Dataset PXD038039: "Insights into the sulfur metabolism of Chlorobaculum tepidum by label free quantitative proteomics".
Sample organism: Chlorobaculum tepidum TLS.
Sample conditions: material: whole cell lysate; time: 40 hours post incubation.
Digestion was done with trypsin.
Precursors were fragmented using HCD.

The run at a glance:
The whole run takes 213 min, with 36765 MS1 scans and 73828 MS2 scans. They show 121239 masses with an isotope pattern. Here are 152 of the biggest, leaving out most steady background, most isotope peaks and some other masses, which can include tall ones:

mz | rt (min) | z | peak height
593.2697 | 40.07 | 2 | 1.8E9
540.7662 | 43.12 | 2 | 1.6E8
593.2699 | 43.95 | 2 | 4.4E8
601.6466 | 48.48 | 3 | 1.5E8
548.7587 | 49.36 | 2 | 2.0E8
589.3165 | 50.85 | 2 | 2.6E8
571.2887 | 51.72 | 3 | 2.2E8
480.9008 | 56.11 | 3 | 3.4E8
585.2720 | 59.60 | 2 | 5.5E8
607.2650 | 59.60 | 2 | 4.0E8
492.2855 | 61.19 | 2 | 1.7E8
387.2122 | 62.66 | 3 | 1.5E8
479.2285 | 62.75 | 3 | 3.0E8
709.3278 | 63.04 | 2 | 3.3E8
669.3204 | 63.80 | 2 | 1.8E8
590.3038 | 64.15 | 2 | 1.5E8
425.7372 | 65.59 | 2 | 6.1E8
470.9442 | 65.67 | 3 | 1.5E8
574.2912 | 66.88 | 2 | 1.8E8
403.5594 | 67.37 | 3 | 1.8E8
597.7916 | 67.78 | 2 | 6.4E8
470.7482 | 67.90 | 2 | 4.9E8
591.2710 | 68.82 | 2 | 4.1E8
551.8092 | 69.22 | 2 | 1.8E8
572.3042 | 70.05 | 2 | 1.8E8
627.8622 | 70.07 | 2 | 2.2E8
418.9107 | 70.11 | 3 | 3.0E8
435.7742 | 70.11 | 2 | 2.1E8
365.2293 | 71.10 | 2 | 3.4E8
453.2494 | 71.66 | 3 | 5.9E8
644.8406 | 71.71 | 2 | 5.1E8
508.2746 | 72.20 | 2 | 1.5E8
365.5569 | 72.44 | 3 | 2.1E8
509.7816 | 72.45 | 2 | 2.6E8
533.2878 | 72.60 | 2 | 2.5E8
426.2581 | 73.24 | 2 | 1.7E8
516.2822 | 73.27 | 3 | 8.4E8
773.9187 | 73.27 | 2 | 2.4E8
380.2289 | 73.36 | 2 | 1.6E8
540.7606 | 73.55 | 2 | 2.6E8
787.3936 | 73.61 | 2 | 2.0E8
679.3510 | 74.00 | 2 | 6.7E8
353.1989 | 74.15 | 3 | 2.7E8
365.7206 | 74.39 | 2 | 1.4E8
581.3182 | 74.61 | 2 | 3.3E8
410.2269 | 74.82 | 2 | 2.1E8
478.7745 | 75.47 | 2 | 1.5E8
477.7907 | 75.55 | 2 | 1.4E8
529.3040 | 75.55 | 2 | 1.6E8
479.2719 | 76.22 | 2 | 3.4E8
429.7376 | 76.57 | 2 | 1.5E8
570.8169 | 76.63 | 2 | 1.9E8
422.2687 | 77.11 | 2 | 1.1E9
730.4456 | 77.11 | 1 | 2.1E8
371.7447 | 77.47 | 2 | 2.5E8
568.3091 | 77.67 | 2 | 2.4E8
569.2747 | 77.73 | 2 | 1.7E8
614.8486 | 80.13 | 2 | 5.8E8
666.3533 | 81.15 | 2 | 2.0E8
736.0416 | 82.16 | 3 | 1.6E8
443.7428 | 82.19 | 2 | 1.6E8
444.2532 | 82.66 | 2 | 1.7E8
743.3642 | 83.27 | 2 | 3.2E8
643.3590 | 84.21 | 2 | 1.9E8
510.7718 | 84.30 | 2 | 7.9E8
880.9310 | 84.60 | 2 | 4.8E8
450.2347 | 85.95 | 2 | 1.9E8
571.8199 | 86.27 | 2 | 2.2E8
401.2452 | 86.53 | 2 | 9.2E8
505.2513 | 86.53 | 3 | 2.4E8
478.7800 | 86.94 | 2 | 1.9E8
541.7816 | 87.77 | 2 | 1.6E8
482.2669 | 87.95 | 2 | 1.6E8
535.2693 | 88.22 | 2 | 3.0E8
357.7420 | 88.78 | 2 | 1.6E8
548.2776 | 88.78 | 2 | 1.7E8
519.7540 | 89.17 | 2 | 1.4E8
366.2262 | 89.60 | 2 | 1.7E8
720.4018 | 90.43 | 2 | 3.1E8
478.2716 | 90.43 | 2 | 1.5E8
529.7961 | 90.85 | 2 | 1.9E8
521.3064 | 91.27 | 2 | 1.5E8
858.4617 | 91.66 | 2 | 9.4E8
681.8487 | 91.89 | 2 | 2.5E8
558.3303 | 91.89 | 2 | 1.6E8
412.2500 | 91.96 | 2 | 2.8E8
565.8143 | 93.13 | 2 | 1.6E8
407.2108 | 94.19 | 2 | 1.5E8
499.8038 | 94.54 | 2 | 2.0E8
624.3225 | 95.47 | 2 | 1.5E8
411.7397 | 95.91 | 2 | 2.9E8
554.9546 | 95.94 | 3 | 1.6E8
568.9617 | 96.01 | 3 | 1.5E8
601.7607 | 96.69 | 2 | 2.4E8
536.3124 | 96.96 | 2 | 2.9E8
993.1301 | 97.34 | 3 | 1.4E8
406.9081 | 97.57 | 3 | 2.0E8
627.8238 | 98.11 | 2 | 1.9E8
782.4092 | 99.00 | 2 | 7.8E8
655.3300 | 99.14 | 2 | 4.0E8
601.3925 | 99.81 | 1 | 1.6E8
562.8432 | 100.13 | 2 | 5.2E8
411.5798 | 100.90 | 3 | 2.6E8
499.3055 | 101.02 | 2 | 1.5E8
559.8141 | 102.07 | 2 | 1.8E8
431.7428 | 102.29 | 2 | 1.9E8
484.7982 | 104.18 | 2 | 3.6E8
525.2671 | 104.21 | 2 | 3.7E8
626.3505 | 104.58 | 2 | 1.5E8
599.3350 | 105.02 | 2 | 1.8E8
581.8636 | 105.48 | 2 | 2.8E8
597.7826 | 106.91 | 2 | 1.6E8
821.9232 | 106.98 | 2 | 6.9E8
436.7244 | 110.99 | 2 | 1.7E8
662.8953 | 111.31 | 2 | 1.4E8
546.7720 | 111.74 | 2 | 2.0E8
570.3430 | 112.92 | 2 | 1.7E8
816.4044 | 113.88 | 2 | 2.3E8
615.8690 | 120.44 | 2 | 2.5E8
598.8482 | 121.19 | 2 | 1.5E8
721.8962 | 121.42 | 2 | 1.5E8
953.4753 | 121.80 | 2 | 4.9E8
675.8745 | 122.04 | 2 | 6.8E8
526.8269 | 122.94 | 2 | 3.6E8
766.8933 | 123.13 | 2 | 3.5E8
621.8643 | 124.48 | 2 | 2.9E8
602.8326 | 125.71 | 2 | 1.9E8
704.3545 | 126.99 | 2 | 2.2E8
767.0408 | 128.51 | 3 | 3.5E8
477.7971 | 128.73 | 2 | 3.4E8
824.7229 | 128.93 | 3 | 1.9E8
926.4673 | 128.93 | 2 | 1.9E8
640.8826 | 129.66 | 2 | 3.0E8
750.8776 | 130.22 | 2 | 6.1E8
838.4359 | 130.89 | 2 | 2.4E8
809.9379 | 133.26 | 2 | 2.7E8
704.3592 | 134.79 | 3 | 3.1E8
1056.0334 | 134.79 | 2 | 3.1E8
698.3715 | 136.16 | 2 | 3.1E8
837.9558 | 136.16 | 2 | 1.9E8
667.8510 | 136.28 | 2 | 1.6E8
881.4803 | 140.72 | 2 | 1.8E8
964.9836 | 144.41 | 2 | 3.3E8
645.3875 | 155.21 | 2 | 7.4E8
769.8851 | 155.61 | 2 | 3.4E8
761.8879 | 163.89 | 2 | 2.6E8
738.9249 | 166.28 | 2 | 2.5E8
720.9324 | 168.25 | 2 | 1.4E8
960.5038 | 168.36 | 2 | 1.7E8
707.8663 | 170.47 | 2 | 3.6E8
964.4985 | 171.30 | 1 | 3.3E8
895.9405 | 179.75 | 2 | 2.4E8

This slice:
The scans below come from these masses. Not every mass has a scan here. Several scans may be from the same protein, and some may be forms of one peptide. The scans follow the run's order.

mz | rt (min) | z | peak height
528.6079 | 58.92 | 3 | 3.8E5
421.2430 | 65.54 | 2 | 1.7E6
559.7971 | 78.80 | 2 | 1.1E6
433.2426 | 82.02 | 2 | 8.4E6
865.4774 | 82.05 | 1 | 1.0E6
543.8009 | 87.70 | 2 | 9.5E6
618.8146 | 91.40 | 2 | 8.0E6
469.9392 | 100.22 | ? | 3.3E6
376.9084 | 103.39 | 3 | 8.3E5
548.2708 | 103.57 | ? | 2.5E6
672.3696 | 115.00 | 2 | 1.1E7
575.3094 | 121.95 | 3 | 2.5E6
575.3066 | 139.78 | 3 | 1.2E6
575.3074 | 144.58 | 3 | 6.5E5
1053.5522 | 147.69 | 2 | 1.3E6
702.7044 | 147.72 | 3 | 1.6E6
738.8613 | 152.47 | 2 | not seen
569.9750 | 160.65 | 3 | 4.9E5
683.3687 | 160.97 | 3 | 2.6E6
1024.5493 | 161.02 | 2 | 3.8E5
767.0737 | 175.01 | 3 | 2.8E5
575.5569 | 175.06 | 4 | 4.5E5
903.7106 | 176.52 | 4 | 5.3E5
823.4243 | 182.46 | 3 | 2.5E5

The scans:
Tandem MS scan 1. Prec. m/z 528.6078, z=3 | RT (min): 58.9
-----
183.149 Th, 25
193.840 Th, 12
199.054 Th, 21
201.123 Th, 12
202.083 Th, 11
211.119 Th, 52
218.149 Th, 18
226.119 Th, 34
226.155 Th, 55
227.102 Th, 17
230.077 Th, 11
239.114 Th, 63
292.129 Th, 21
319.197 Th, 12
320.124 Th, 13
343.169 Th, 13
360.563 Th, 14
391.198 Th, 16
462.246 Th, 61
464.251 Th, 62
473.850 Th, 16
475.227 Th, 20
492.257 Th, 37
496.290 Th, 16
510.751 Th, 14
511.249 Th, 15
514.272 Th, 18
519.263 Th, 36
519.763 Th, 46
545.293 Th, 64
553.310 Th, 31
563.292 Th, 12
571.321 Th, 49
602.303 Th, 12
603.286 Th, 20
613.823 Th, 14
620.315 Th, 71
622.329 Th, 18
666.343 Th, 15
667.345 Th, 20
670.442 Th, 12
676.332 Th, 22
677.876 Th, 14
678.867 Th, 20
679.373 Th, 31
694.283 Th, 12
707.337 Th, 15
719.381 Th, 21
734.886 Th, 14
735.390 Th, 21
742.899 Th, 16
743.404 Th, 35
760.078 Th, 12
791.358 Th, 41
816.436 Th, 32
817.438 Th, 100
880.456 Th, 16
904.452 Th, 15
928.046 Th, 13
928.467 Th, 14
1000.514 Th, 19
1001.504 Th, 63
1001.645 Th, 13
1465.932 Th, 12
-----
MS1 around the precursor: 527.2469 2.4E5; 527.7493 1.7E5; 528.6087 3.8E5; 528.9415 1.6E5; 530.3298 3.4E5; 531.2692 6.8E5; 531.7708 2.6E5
Possible identities: {"NDKPKPIDMPETAK": 0.99}
Marked peaks: 201.12 [y2-17] | 202.08 [a2] | 218.15 [y2] | 230.08 [b2] | 319.20 [y3] | 545.29 [y5] | 613.82 [y11(2+)] | 676.33 [y6] | 677.88 [y12(2+)] | 735.39 [y13(2+)] | 791.36 [y7] | 904.45 [y8] | 1001.50 [y9]

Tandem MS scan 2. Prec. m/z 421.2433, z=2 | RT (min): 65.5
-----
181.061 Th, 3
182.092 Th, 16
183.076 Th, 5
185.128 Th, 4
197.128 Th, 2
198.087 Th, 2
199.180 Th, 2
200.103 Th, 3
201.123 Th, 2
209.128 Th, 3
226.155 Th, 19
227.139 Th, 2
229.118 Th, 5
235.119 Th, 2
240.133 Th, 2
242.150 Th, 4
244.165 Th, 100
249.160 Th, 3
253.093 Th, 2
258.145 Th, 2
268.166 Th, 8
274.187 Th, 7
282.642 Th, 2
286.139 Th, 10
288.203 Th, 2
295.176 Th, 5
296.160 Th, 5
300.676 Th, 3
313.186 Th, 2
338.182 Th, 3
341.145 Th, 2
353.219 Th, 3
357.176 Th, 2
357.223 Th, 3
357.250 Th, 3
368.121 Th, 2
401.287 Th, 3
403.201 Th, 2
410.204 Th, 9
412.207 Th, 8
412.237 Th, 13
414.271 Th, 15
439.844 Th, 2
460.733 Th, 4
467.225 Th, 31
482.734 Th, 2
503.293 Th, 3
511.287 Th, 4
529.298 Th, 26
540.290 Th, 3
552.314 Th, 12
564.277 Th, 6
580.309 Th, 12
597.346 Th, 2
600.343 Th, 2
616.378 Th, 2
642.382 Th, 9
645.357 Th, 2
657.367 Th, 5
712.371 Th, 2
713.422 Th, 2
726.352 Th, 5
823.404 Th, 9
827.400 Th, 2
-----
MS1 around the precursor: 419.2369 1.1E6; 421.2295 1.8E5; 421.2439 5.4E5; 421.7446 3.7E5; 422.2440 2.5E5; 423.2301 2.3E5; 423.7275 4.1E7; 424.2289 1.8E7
Possible identities: {"QAIN(+0.98)GLPK": 0.99}
Marked peaks: 182.09 [b2-18] | 183.08 [b2-17] | 185.13 [int(AI)] | 200.10 [b2] | 201.12 [int(IN(+0.98)-28)] | 226.16 [y2-18] | 227.14 [y2-17] | 229.12 [int(IN(+0.98))] | 244.17 [y2] | 268.17 [int(GLP)] | 286.14 [int(IN(+0.98)G)] | 295.18 [b3-18] | 296.16 [b3-17] | 313.19 [b3] | 357.18 [int(AIN(+0.98)G)] | 357.25 [y3] | 410.20 [b4-18] | 412.24 [precursor-18(2+)] | 414.27 [y4] | 467.23 [b5-18] | 529.30 [y5] | 580.31 [b6-18] | 642.38 [y6] | 713.42 [y7]

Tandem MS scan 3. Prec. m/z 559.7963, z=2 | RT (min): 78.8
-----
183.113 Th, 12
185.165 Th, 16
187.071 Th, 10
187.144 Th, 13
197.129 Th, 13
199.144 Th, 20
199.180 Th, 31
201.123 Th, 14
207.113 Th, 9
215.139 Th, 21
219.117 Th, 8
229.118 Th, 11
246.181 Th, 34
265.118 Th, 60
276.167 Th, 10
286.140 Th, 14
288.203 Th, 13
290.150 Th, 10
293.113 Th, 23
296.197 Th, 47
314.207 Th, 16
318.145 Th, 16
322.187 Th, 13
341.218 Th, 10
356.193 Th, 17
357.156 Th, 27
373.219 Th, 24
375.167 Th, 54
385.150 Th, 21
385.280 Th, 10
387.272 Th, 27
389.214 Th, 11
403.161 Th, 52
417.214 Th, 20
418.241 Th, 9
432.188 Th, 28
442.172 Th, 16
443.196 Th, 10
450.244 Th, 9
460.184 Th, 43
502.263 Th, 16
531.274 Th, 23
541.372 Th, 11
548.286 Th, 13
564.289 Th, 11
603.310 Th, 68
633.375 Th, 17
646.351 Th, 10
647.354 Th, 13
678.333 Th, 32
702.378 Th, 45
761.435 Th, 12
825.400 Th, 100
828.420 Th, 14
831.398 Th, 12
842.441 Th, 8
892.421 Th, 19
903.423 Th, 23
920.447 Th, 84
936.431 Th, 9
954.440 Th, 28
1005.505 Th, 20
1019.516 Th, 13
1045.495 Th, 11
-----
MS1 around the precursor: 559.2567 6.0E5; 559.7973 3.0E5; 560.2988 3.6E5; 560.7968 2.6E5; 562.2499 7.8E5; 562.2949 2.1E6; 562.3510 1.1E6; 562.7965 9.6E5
Possible identities: {"VVW(+31.99)VTEPTR": 0.90}
Marked peaks: 199.14 [b2] | 276.17 [y2] | 356.19 [y3-17] | 373.22 [y3] | 389.21 [a3] | 417.21 [b3] | 502.26 [y4] | 603.31 [y5] | 702.38 [y6] | 903.42 [y7-17] | 920.45 [y7] | 1019.52 [y8]

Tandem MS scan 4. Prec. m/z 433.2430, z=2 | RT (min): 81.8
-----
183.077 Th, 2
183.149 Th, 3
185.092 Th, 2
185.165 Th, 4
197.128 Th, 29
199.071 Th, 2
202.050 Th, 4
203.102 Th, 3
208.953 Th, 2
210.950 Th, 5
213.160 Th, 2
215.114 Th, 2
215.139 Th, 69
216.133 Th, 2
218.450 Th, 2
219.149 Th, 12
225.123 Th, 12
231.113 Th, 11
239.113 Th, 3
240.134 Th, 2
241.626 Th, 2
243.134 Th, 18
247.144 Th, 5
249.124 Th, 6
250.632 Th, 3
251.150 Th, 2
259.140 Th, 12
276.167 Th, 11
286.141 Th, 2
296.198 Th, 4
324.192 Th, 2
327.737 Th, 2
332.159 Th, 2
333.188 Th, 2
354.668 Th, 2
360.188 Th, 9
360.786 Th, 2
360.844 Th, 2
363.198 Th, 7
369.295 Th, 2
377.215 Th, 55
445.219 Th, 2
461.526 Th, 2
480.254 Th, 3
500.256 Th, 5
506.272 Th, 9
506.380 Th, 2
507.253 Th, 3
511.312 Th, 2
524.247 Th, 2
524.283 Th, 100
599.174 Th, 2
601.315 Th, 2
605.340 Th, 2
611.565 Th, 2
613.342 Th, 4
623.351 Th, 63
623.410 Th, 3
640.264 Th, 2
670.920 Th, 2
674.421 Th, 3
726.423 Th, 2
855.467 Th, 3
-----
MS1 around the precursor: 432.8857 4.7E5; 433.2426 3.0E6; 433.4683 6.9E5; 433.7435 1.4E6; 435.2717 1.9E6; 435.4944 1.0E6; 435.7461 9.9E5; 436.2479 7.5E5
Possible identities: {"ELVFTTR": 0.99}
Marked peaks: 185.09 [int(TT-18)] | 185.17 [int(LV-28)] | 203.10 [int(TT)] | 213.16 [int(LV)] | 215.14 [a2] | 219.15 [int(VF-28)] | 225.12 [b2-18] | 231.11 [int(FT-18)] | 243.13 [b2] | 247.14 [int(VF)] | 249.12 [int(FT)] | 259.14 [y2-17] | 276.17 [y2] | 324.19 [b3-18] | 360.19 [y3-17] | 377.22 [y3] | 506.27 [y4-18] | 507.25 [y4-17] | 524.28 [y4] | 605.34 [y5-18] | 623.35 [y5]

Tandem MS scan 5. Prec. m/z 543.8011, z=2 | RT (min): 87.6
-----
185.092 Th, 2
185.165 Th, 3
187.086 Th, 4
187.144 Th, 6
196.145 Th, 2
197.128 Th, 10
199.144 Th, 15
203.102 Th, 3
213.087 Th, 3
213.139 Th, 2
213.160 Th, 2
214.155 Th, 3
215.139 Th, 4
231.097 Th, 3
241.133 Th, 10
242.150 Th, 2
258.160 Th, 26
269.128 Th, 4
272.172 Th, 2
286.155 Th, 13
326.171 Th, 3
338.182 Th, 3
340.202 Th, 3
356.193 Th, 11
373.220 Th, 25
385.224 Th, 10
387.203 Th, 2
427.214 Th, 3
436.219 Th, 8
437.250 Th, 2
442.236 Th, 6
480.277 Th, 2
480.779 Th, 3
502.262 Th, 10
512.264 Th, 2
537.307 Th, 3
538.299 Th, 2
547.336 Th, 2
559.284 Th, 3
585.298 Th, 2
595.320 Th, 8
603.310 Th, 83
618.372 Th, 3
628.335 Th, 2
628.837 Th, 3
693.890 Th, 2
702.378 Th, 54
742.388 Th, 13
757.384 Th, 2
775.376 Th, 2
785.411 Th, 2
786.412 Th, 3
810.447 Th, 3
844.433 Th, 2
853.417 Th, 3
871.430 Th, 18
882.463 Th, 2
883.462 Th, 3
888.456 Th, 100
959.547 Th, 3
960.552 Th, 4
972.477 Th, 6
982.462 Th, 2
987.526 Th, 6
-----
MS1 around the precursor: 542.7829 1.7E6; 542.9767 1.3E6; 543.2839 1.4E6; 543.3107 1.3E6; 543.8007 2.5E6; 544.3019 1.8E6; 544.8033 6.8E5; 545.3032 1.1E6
Against scan 3, the neutral mass is about 31.99 Da lighter. The peaks in common include scan 3's b2, y3, y4, y5 and y6. Shifted by that mass: scan 3's b3 to 385.22, y7 to 888.46, y8 to 987.53.
Possible identities: {"VVWVTEPTR": 0.99}
Marked peaks: 199.14 [b2] | 203.10 [int(TE-28)] | 213.09 [int(TE-18)] | 231.10 [int(TE)] | 258.16 [int(VW-28)] | 286.16 [int(VW)] | 356.19 [y3-17] | 373.22 [y3] | 385.22 [b3] | 387.20 [int(WVT)] | 436.22 [y7-17(2+)] | 502.26 [y4] | 585.30 [y5-18] | 603.31 [y5] | 702.38 [y6] | 871.43 [y7-17] | 888.46 [y7] | 987.53 [y8]

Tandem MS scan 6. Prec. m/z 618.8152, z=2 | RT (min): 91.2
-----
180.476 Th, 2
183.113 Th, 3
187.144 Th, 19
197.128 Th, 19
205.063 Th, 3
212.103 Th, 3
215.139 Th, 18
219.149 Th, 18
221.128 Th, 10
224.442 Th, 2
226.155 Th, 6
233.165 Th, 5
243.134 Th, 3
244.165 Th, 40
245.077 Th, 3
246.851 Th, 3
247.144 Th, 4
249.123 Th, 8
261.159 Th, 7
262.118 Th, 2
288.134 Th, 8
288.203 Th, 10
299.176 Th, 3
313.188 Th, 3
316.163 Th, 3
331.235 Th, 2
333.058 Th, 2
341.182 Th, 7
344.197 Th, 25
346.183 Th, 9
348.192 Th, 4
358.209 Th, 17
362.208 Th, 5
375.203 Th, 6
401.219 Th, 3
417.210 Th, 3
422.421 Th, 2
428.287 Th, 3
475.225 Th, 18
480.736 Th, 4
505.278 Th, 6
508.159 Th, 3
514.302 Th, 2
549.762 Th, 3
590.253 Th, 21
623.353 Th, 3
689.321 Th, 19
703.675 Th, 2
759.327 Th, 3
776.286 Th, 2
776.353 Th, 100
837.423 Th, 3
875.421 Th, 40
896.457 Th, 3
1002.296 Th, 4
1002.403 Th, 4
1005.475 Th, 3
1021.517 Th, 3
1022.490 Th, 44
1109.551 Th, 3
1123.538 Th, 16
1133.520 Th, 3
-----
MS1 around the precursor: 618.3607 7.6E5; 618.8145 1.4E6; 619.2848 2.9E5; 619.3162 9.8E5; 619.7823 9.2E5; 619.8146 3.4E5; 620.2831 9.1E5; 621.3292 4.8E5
Possible identities: {"ITFVSVDENGR": 0.99}
Marked peaks: 187.14 [a2] | 197.13 [b2-18] | 215.14 [b2] | 219.15 [int(FV-28)] | 221.13 [int(TF-28)] | 245.08 [int(DE)] | 247.14 [int(FV)] | 249.12 [int(TF)] | 344.20 [b3-18] | 346.18 [y3] | 348.19 [int(TFV)] | 362.21 [b3] | 475.23 [y4] | 590.25 [y5] | 689.32 [y6] | 759.33 [y7-17] | 776.35 [y7] | 875.42 [y8] | 1022.49 [y9] | 1123.54 [y10]

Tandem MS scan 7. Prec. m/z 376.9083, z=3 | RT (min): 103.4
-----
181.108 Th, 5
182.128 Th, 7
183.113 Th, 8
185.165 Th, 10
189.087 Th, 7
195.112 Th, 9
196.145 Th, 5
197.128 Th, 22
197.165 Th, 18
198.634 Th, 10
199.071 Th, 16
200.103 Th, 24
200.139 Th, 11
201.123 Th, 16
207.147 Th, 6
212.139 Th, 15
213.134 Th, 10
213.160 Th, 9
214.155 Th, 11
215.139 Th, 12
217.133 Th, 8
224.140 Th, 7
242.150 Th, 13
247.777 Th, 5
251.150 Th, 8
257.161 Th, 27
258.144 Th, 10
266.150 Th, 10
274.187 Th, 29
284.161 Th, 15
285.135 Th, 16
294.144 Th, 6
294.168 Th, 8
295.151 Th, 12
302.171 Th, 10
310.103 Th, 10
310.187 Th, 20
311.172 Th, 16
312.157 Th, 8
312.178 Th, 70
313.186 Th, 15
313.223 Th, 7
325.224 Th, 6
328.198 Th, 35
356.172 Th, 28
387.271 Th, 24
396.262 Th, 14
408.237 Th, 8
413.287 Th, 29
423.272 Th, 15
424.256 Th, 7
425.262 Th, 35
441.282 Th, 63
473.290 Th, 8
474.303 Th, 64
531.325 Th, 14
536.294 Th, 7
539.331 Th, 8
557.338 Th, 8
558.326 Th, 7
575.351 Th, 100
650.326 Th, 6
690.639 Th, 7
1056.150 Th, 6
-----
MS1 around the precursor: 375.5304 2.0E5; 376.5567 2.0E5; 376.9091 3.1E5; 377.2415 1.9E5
Possible identities: {"KAQIITSLVR": 0.99}
Marked peaks: 182.13 [b2-18] | 183.11 [b2-17] | 185.17 [int(LV-28)] | 189.09 [int(TS)] | 197.13 [int(IT-18)] | 200.10 [int(AQ)] | 200.14 [b2] | 201.12 [int(SL)] | 212.14 [b4-18(2+)] | 213.16 [int(LV)] | 214.16 [int(QI-28)] | 215.14 [int(IT)] | 242.15 [int(QI)] | 257.16 [y2-17] | 274.19 [y2] | 284.16 [int(ITS-18)] | 302.17 [int(ITS)] | 310.19 [b3-18] | 311.17 [b3-17] | 313.19 [int(AQI)] | 328.20 [b3] | 387.27 [y3] | 413.29 [a4] | 423.27 [b4-18] | 424.26 [b4-17] | 441.28 [b4] | 474.30 [y4] | 557.34 [y5-18] | 558.33 [y5-17] | 575.35 [y5]

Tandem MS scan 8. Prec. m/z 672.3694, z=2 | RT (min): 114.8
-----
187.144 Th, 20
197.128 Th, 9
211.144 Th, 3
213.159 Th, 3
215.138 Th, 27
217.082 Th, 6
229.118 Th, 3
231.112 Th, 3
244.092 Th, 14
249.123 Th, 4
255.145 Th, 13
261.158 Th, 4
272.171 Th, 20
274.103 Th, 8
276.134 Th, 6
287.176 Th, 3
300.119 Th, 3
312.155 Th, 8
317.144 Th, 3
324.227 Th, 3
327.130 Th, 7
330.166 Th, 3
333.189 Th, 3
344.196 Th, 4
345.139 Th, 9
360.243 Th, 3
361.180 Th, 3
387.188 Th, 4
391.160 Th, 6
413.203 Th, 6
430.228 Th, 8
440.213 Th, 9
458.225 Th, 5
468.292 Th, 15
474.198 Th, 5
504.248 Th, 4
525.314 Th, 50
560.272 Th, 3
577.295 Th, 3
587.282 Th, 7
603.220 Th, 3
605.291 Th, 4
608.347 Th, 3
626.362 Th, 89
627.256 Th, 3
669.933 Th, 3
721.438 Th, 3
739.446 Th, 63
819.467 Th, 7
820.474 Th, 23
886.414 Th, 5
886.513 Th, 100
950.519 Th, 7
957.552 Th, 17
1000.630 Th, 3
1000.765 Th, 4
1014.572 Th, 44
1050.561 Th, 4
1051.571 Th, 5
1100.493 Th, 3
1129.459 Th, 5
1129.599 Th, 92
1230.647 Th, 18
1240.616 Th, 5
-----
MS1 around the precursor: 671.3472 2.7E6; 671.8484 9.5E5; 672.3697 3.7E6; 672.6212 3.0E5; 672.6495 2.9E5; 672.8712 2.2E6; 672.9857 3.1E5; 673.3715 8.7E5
Possible identities: {"LTDGAFLTGPVPR": 0.99}
Marked peaks: 187.14 [a2] | 197.13 [b2-18] | 215.14 [b2] | 217.08 [int(TD)] | 244.09 [int(DGA)] | 255.15 [y2-17] | 261.16 [int(FL)] | 272.17 [y2] | 274.10 [int(TDG)] | 276.13 [int(GAF)] | 312.16 [b3-18] | 330.17 [b3] | 345.14 [int(TDGA)] | 387.19 [b4] | 391.16 [int(DGAF)] | 430.23 [a5] | 440.21 [b5-18] | 458.23 [b5] | 468.29 [y4] | 525.31 [y5] | 577.30 [a6] | 587.28 [b6-18] | 605.29 [b6] | 608.35 [y6-18] | 626.36 [y6] | 721.44 [y7-18] | 739.45 [y7] | 886.51 [y8] | 957.55 [y9] | 1014.57 [y10] | 1129.60 [y11] | 1230.65 [y12]

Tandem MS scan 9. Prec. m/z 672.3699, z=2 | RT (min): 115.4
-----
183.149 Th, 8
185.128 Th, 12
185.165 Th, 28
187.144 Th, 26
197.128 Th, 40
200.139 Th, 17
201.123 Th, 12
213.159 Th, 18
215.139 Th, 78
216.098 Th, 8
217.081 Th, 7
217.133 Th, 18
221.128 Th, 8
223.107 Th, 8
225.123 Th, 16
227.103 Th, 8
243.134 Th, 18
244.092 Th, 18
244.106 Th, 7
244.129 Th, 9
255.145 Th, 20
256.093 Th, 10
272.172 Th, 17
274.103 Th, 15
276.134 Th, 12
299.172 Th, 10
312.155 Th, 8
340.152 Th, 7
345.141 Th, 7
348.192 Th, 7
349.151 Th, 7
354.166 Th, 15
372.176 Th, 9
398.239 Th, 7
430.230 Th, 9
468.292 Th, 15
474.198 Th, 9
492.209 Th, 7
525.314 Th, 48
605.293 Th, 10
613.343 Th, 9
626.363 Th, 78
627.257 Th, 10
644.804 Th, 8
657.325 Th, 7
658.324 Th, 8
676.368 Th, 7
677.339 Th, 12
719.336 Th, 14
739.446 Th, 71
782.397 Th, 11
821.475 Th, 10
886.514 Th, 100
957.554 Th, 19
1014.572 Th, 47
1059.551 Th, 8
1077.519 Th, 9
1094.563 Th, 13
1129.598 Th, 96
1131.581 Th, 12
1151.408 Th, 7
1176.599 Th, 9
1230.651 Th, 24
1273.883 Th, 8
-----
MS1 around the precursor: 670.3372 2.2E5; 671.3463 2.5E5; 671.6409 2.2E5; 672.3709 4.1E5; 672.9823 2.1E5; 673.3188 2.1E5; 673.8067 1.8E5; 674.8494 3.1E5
The same precursor as scan 8. Recurring here: scan 8's y5, y6, y7, y8, y9, y10, y11 and y12.
Possible identities: {"LTDGAFLTGPVPR": 0.99}
Marked peaks: 187.14 [a2] | 197.13 [b2-18] | 215.14 [b2] | 217.08 [int(TD)] | 244.09 [int(DGA)] | 255.15 [y2-17] | 256.09 [int(TDG-18)] | 272.17 [y2] | 274.10 [int(TDG)] | 276.13 [int(GAF)] | 312.16 [b3-18] | 345.14 [int(TDGA)] | 468.29 [y4] | 525.31 [y5] | 605.29 [b6] | 626.36 [y6] | 739.45 [y7] | 886.51 [y8] | 957.55 [y9] | 1014.57 [y10] | 1129.60 [y11] | 1230.65 [y12]

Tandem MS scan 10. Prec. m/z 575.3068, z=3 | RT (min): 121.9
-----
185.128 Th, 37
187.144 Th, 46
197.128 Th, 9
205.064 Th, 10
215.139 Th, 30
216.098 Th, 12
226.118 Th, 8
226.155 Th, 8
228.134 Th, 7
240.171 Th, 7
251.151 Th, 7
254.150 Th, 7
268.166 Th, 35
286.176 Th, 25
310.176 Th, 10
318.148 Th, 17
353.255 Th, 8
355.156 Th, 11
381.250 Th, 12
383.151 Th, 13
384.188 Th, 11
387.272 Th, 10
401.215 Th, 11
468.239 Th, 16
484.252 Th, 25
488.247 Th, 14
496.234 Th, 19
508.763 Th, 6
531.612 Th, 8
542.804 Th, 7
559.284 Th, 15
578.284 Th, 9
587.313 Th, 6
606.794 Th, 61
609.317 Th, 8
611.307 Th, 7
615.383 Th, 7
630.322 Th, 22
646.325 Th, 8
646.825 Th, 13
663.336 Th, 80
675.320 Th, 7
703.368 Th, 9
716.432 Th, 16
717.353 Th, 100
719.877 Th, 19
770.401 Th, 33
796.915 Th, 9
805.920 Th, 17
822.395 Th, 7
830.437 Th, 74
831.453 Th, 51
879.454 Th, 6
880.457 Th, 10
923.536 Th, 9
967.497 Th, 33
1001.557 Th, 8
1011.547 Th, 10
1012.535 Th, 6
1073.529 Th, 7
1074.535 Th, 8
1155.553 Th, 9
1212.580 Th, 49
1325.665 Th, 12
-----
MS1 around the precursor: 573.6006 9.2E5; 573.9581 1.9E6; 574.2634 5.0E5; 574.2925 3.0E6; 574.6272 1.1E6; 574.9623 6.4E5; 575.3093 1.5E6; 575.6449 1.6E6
Possible identities: {"IATLIGGMHLSAASPER": 0.90}
Marked peaks: 185.13 [b2] | 187.14 [int(TL-28)] | 197.13 [int(TL-18)] | 215.14 [int(TL)] | 228.13 [int(IGG)] | 251.15 [int(HL)] | 268.17 [b3-18] | 286.18 [b3] | 381.25 [b4-18] | 383.15 [int(GGMH)] | 384.19 [y3-17] | 401.22 [y3] | 484.25 [y9(2+)] | 488.25 [y4] | 559.28 [y5] | 578.28 [y11(2+)] | 606.79 [y12(2+)] | 630.32 [y6] | 663.34 [y13(2+)] | 717.35 [y7] | 719.88 [y14(2+)] | 770.40 [y15(2+)] | 796.92 [y16-18(2+)] | 805.92 [y16(2+)] | 830.44 [y8] | 967.50 [y9] | 1155.55 [y11] | 1212.58 [y12] | 1325.67 [y13]

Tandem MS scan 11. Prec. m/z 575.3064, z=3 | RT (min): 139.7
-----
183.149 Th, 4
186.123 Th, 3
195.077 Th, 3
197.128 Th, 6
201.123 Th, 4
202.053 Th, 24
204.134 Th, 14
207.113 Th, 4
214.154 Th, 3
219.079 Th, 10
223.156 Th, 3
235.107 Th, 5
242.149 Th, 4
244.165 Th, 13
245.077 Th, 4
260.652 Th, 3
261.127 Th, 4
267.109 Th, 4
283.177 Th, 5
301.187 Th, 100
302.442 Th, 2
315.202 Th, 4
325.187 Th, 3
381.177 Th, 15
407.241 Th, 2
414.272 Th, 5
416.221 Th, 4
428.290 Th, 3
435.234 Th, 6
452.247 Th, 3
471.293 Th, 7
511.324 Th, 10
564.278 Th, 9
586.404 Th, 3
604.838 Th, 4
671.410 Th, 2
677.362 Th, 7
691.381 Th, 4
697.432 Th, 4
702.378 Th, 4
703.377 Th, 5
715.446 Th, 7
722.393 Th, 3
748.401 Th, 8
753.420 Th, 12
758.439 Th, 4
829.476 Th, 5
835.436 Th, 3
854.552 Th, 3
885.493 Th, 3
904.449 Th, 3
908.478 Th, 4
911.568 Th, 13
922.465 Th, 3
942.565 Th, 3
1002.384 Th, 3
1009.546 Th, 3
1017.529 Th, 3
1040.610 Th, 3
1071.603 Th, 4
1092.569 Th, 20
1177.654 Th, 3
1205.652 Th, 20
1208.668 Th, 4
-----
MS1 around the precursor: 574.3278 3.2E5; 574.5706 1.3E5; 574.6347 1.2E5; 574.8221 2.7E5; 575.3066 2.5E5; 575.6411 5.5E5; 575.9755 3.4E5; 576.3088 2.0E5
Possible identities: {"AM(+15.99)PSLHELASSLGIPGK": 0.99}
Marked peaks: 186.12 [y2-18] | 204.13 [y2] | 219.08 [b2] | 283.18 [y3-18] | 301.19 [y3] | 325.19 [int(GIPG)] | 414.27 [y4] | 435.23 [int(PSLH)] | 452.25 [b5-64] | 471.29 [y5] | 564.28 [int(PSLHE)] | 604.84 [y12(2+)] | 671.41 [y7] | 677.36 [int(PSLHEL)] | 753.42 [y15(2+)] | 758.44 [y8] | 829.48 [y9] | 942.57 [y10] | 1071.60 [y11] | 1208.67 [y12]
Likely co-fragmented peptide: FSEKPIPIDEVEPVEAIVKR [z=4] - 235.11 [b2] | 586.40 [y5] | 702.38 [b6] | 715.45 [y6] | 911.57 [y8] | 1040.61 [y9]

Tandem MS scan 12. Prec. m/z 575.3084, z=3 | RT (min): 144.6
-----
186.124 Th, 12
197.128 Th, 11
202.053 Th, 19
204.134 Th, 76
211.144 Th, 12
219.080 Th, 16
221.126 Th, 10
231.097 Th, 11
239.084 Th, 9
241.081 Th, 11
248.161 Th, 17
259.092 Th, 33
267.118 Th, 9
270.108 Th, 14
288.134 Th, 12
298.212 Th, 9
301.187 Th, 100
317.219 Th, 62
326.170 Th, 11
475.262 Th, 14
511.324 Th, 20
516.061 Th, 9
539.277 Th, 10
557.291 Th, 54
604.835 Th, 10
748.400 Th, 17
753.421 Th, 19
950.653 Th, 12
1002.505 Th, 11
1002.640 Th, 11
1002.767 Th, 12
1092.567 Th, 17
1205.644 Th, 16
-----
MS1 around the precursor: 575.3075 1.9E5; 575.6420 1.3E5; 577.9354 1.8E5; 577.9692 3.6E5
Same precursor as scan 11, but 5 min later. Recurring here: scan 11's b2, y2, y3, y12(2+) and y15(2+).
Possible identities: {"AM(+15.99)PSLHELASSLGIPGK": 0.90}
Marked peaks: 186.12 [y2-18] | 204.13 [y2] | 219.08 [b2] | 301.19 [y3] | 604.84 [y12(2+)] | 753.42 [y15(2+)]

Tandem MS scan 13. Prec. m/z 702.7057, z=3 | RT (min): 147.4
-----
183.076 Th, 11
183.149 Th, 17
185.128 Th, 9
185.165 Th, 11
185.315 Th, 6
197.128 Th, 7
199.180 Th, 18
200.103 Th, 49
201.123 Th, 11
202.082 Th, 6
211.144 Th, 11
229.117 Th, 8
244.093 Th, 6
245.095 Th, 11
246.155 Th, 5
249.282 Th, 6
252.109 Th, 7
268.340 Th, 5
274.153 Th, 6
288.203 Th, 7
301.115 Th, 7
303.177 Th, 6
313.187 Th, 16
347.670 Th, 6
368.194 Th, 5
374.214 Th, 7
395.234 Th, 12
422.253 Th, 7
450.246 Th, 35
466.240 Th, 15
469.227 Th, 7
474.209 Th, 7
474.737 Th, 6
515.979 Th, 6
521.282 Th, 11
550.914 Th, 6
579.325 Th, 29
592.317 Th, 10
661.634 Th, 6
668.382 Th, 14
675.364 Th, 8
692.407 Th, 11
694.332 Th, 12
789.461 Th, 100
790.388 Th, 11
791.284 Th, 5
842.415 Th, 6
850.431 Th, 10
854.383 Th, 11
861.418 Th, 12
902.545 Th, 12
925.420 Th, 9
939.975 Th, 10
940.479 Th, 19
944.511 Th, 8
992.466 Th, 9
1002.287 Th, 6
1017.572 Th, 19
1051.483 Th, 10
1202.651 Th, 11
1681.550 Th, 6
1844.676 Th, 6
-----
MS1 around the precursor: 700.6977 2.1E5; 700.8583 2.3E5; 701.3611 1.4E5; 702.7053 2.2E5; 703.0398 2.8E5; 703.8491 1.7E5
Possible identities: {"AQIVGFNSSNADLPILYQR": 0.99}
Marked peaks: 183.08 [b2-17] | 200.10 [b2] | 301.12 [int(NAD)] | 303.18 [y2] | 313.19 [b3] | 395.23 [y6(2+)] | 466.24 [y3] | 579.33 [y4] | 692.41 [y5] | 789.46 [y6] | 902.55 [y7] | 1017.57 [y8] | 1202.65 [y10]

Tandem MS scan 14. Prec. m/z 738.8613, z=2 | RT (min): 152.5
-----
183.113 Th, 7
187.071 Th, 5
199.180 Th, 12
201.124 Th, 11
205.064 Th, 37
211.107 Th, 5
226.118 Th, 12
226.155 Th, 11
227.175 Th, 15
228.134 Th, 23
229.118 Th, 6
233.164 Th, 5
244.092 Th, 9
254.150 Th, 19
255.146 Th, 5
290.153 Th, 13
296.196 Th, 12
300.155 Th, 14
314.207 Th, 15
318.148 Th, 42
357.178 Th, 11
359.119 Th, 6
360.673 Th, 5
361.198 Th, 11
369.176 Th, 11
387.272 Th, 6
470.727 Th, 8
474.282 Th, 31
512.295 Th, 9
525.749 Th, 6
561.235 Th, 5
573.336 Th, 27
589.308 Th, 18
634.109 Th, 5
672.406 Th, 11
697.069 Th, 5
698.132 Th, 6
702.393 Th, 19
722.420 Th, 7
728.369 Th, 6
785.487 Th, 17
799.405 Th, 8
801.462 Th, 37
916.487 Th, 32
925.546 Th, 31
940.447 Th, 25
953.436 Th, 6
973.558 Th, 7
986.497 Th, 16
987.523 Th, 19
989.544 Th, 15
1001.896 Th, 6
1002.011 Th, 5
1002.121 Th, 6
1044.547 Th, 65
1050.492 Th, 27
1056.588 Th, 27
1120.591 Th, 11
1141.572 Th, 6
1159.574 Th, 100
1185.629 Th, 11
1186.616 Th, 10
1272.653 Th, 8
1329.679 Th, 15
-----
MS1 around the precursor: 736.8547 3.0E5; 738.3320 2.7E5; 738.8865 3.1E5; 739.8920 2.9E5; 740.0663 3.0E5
Possible identities: {"M(+15.99)GIDGADVIDLWR": 0.99}
Marked peaks: 187.07 [int(AD)] | 201.12 [int(ID-28)] | 205.06 [b2] | 229.12 [int(ID)] | 244.09 [int(DGA)] | 254.15 [b3-64] | 290.15 [a3] | 318.15 [b3] | 359.12 [int(DGAD)] | 361.20 [y2] | 369.18 [b4-64] | 474.28 [y3] | 561.24 [b6] | 589.31 [y4] | 702.39 [y5] | 801.46 [y6] | 916.49 [y7] | 987.52 [y8] | 1044.55 [y9] | 1141.57 [y10-18] | 1159.57 [y10] | 1272.65 [y11] | 1329.68 [y12]
Likely co-fragmented peptide: LNEMGM(+15.99)LVGEIVR [z=2] - 228.13 [b2] | 357.18 [b3] | 387.27 [y3] | 573.34 [y5] | 672.41 [y6] | 785.49 [y7] | 989.54 [y9] | 1120.59 [y10]

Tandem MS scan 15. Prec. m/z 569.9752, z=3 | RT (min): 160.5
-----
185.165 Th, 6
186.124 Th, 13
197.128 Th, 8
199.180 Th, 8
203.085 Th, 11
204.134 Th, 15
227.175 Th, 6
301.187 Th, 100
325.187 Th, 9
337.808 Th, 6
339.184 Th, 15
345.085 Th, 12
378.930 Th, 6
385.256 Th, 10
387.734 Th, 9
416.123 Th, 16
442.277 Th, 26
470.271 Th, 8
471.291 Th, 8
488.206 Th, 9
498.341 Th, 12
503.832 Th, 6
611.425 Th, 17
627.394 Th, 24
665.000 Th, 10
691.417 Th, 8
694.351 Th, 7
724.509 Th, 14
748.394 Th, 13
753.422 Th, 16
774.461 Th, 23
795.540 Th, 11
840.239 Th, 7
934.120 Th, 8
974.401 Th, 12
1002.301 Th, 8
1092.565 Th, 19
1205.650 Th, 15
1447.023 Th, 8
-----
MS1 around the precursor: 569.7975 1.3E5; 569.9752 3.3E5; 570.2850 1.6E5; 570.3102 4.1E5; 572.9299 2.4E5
Relative to scan 11, the neutral mass is about 15.99 Da lighter. Shared peaks include that scan's y2, y3, y5 and y15(2+). Shifted by that mass: that scan's b2 to 203.09.
Possible identities: {"AMPSLHELASSLGIPGK": 0.90}
Marked peaks: 186.12 [y2-18] | 203.09 [b2] | 204.13 [y2] | 301.19 [y3] | 325.19 [int(GIPG)] | 471.29 [y5] | 753.42 [y15(2+)]

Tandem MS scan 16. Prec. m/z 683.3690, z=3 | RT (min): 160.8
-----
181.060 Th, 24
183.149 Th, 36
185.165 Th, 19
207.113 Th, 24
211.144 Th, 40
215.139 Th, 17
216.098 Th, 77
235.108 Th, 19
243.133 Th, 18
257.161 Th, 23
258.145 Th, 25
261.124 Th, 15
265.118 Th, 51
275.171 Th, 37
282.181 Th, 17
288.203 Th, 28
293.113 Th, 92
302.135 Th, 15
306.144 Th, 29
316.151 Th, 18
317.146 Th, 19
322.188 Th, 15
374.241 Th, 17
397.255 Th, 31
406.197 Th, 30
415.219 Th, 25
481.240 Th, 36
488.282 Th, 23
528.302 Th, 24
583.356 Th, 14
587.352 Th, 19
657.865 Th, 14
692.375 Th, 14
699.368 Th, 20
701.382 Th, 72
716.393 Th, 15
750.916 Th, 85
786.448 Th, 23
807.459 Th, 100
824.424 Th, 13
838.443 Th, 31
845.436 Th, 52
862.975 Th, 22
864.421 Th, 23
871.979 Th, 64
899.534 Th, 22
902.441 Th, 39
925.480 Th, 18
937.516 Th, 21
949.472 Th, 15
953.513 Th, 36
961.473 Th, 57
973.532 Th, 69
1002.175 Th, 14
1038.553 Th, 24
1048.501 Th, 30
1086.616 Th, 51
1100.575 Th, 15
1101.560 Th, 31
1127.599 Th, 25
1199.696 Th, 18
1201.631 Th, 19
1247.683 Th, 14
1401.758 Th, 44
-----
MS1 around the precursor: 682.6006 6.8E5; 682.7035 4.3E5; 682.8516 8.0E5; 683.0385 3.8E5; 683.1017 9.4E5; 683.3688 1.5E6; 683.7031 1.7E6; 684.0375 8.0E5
Possible identities: {"AAYELVSDIIKEEVNVQK": 0.99}
Marked peaks: 207.11 [int(AY-28)] | 215.14 [int(EL-28)] | 235.11 [int(AY)] | 243.13 [int(EL)] | 257.16 [y2-18] | 258.15 [y2-17] | 265.12 [int(YE-28)] | 275.17 [y2] | 293.11 [int(YE)] | 302.14 [int(VSD)] | 306.14 [b3] | 316.15 [int(SDI)] | 374.24 [y3] | 406.20 [int(YEL)] | 415.22 [int(LVSD)] | 488.28 [y4] | 587.35 [y5] | 657.87 [y11(2+)] | 692.38 [y12-18(2+)] | 699.37 [y6-17] | 701.38 [y12(2+)] | 716.39 [y6] | 750.92 [y13(2+)] | 807.46 [y14(2+)] | 845.44 [y7] | 862.98 [y15-18(2+)] | 871.98 [y15(2+)] | 953.51 [y16(2+)] | 973.53 [y8] | 1086.62 [y9] | 1199.70 [y10] | 1401.76 [y12]
Likely co-fragmented peptide: KVNIPSFLVSPGDQIEFR [z=3] - 322.19 [y2] | 786.45 [b7] | 864.42 [y7] | 899.53 [b8] | 961.47 [y8] | 1048.50 [y9]

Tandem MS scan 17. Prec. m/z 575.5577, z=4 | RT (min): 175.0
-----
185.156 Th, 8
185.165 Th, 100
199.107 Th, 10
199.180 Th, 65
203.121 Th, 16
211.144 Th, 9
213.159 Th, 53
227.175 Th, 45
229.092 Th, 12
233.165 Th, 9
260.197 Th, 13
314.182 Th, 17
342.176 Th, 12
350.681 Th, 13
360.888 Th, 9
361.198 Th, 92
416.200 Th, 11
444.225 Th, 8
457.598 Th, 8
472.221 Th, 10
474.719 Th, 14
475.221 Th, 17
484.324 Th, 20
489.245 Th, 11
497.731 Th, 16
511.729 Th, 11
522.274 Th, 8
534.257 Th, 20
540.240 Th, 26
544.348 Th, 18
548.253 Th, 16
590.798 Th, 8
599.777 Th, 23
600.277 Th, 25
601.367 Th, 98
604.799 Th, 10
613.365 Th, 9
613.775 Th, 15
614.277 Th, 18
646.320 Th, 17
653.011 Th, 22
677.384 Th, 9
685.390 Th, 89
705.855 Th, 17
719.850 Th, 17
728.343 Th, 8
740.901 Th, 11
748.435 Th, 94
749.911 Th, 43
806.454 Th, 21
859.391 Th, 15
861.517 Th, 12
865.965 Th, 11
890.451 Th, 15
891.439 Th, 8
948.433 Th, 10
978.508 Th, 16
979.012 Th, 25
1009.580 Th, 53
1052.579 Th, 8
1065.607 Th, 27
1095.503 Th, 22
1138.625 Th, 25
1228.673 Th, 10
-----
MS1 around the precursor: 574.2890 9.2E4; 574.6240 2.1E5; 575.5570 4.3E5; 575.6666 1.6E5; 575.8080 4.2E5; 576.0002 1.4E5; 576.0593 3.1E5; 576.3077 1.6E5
Possible identities: {"LVMPEHLNHYGFLFGGNLLK": 0.99}
Marked peaks: 185.17 [a2] | 213.16 [b2] | 229.09 [int(GGN)] | 260.20 [y2] | 342.18 [int(GGNL)] | 544.35 [y5] | 601.37 [y6] | 646.32 [b11(2+)] | 719.85 [b12(2+)] | 728.34 [int(PEHLNH)] | 748.44 [y7] | 861.52 [y8] | 978.51 [y17(2+)] | 979.01 [y17(2+) iso1] | 1065.61 [y10] | 1228.67 [y11]

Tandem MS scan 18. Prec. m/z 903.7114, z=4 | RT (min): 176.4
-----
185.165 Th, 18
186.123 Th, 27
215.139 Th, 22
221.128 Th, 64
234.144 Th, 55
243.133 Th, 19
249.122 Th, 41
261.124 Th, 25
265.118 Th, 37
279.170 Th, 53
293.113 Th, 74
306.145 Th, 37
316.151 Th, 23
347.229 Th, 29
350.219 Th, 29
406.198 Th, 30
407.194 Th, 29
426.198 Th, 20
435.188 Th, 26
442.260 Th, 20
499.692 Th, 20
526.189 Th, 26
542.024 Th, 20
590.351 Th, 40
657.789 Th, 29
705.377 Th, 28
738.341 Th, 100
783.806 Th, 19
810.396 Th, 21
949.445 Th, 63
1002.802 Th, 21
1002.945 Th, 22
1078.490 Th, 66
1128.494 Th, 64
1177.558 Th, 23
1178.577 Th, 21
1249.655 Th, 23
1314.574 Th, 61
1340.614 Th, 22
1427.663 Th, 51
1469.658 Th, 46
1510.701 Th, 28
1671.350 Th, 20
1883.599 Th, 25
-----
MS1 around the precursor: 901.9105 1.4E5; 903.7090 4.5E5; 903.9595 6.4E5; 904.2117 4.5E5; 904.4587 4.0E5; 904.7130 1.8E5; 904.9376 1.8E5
Possible identities: {"AAYELVSDIIKEEVNVQKIEYVEDEDGSVISK": 0.90}
Marked peaks: 215.14 [y4-17(2+)] | 234.14 [y2] | 306.15 [b3] | 316.15 [int(SDI)] | 347.23 [y3] | 406.20 [int(YEL)] | 407.19 [a4] | 435.19 [b4] | 590.35 [y6] | 705.38 [y7] | 949.45 [y9] | 1078.49 [y10] | 1177.56 [y11] | 1340.61 [y12] | 1469.66 [y13]

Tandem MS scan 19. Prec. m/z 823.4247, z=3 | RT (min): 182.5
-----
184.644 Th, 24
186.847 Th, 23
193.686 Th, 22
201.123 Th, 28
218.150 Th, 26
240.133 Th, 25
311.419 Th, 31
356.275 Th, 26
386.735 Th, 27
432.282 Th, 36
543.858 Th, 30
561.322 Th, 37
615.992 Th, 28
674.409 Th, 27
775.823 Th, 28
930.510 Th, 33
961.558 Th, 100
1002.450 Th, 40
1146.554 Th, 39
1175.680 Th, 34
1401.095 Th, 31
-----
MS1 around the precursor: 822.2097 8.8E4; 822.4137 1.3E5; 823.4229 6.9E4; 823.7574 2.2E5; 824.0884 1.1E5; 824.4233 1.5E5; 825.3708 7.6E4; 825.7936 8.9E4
Possible identities: {"GEM(+15.99)GPDKLSAYQTLSTVLETLAK": 0.90}
Marked peaks: 201.12 [y2-17] | 218.15 [y2] | 432.28 [y4] | 561.32 [y5] | 674.41 [y6] | 961.56 [y9] | 1002.45 [b10] | 1175.68 [y11]

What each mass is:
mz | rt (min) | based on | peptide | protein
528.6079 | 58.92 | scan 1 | NDKPKPIDMPETAK | Metallo-beta-lactamase domain-containing protein (Q8KFY3)
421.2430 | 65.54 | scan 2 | QAIN(+0.98)GLPK | Metallo-beta-lactamase domain-containing protein (Q8KFY3)
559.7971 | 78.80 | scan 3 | VVW(+31.99)VTEPTR | Metallo-beta-lactamase domain-containing protein (Q8KFY3)
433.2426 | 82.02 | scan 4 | ELVFTTR | Cytosolic long-chain acyl-CoA thioester hydrolase family protein (Q8KEE5)
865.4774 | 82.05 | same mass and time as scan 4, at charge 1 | ELVFTTR | Cytosolic long-chain acyl-CoA thioester hydrolase family protein (Q8KEE5)
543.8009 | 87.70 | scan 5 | VVWVTEPTR | Metallo-beta-lactamase domain-containing protein (Q8KFY3)
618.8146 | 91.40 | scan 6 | ITFVSVDENGR | Cytosolic long-chain acyl-CoA thioester hydrolase family protein (Q8KEE5)
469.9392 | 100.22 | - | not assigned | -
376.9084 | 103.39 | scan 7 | KAQIITSLVR | ileS
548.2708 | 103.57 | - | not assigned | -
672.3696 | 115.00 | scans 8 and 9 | LTDGAFLTGPVPR | Metallo-beta-lactamase domain-containing protein (Q8KFY3)
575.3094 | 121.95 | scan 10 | IATLIGGMHLSAASPER | Metallo-beta-lactamase domain-containing protein (Q8KFY3)
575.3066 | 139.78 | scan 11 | AM(+15.99)PSLHELASSLGIPGK | Predicted 3'-5' exonuclease PolB-like domain-containing protein (Q8KBU0)
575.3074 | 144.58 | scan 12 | AM(+15.99)PSLHELASSLGIPGK | Predicted 3'-5' exonuclease PolB-like domain-containing protein (Q8KBU0)
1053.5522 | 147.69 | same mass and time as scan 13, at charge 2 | AQIVGFNSSNADLPILYQR | Predicted 3'-5' exonuclease PolB-like domain-containing protein (Q8KBU0)
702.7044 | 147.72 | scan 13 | AQIVGFNSSNADLPILYQR | Predicted 3'-5' exonuclease PolB-like domain-containing protein (Q8KBU0)
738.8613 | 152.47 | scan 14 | M(+15.99)GIDGADVIDLWR | Predicted 3'-5' exonuclease PolB-like domain-containing protein (Q8KBU0)
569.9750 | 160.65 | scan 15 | AMPSLHELASSLGIPGK | Predicted 3'-5' exonuclease PolB-like domain-containing protein (Q8KBU0)
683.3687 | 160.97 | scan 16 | AAYELVSDIIKEEVNVQK | ileS
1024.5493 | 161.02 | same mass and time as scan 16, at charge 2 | AAYELVSDIIKEEVNVQK | ileS
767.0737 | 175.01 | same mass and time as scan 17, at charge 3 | LVMPEHLNHYGFLFGGNLLK | Cytosolic long-chain acyl-CoA thioester hydrolase family protein (Q8KEE5)
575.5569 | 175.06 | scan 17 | LVMPEHLNHYGFLFGGNLLK | Cytosolic long-chain acyl-CoA thioester hydrolase family protein (Q8KEE5)
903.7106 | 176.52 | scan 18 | AAYELVSDIIKEEVNVQKIEYVEDEDGSVISK | ileS
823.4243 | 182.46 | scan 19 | GEM(+15.99)GPDKLSAYQTLSTVLETLAK | ileS

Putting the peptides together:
- Scans 1, 2, 3, 5, 8, 9 and 10: 5 peptides of Metallo-beta-lactamase domain-containing protein (CT0187, Q8KFY3). These scans cover residues 99-120, 123-144 and 208-224 of its 276 residues.
- Scans 4, 6 and 17: 3 peptides of Cytosolic long-chain acyl-CoA thioester hydrolase family protein (CT0744, Q8KEE5). These scans cover residues 6-25 and 95-112 of its 118 residues.
- Scans 7, 16, 18 and 19: 4 peptides of Isoleucine--tRNA ligase (ileS, Q8KFL5). These scans cover residues 764-786, 838-847 and 875-906 of its 1084 residues.
- Scans 11, 12, 13, 14 and 15: 3 peptides of Predicted 3'-5' exonuclease PolB-like domain-containing protein (CT1692, Q8KBU0). These scans cover residues 112-130 and 175-204 of its 274 residues.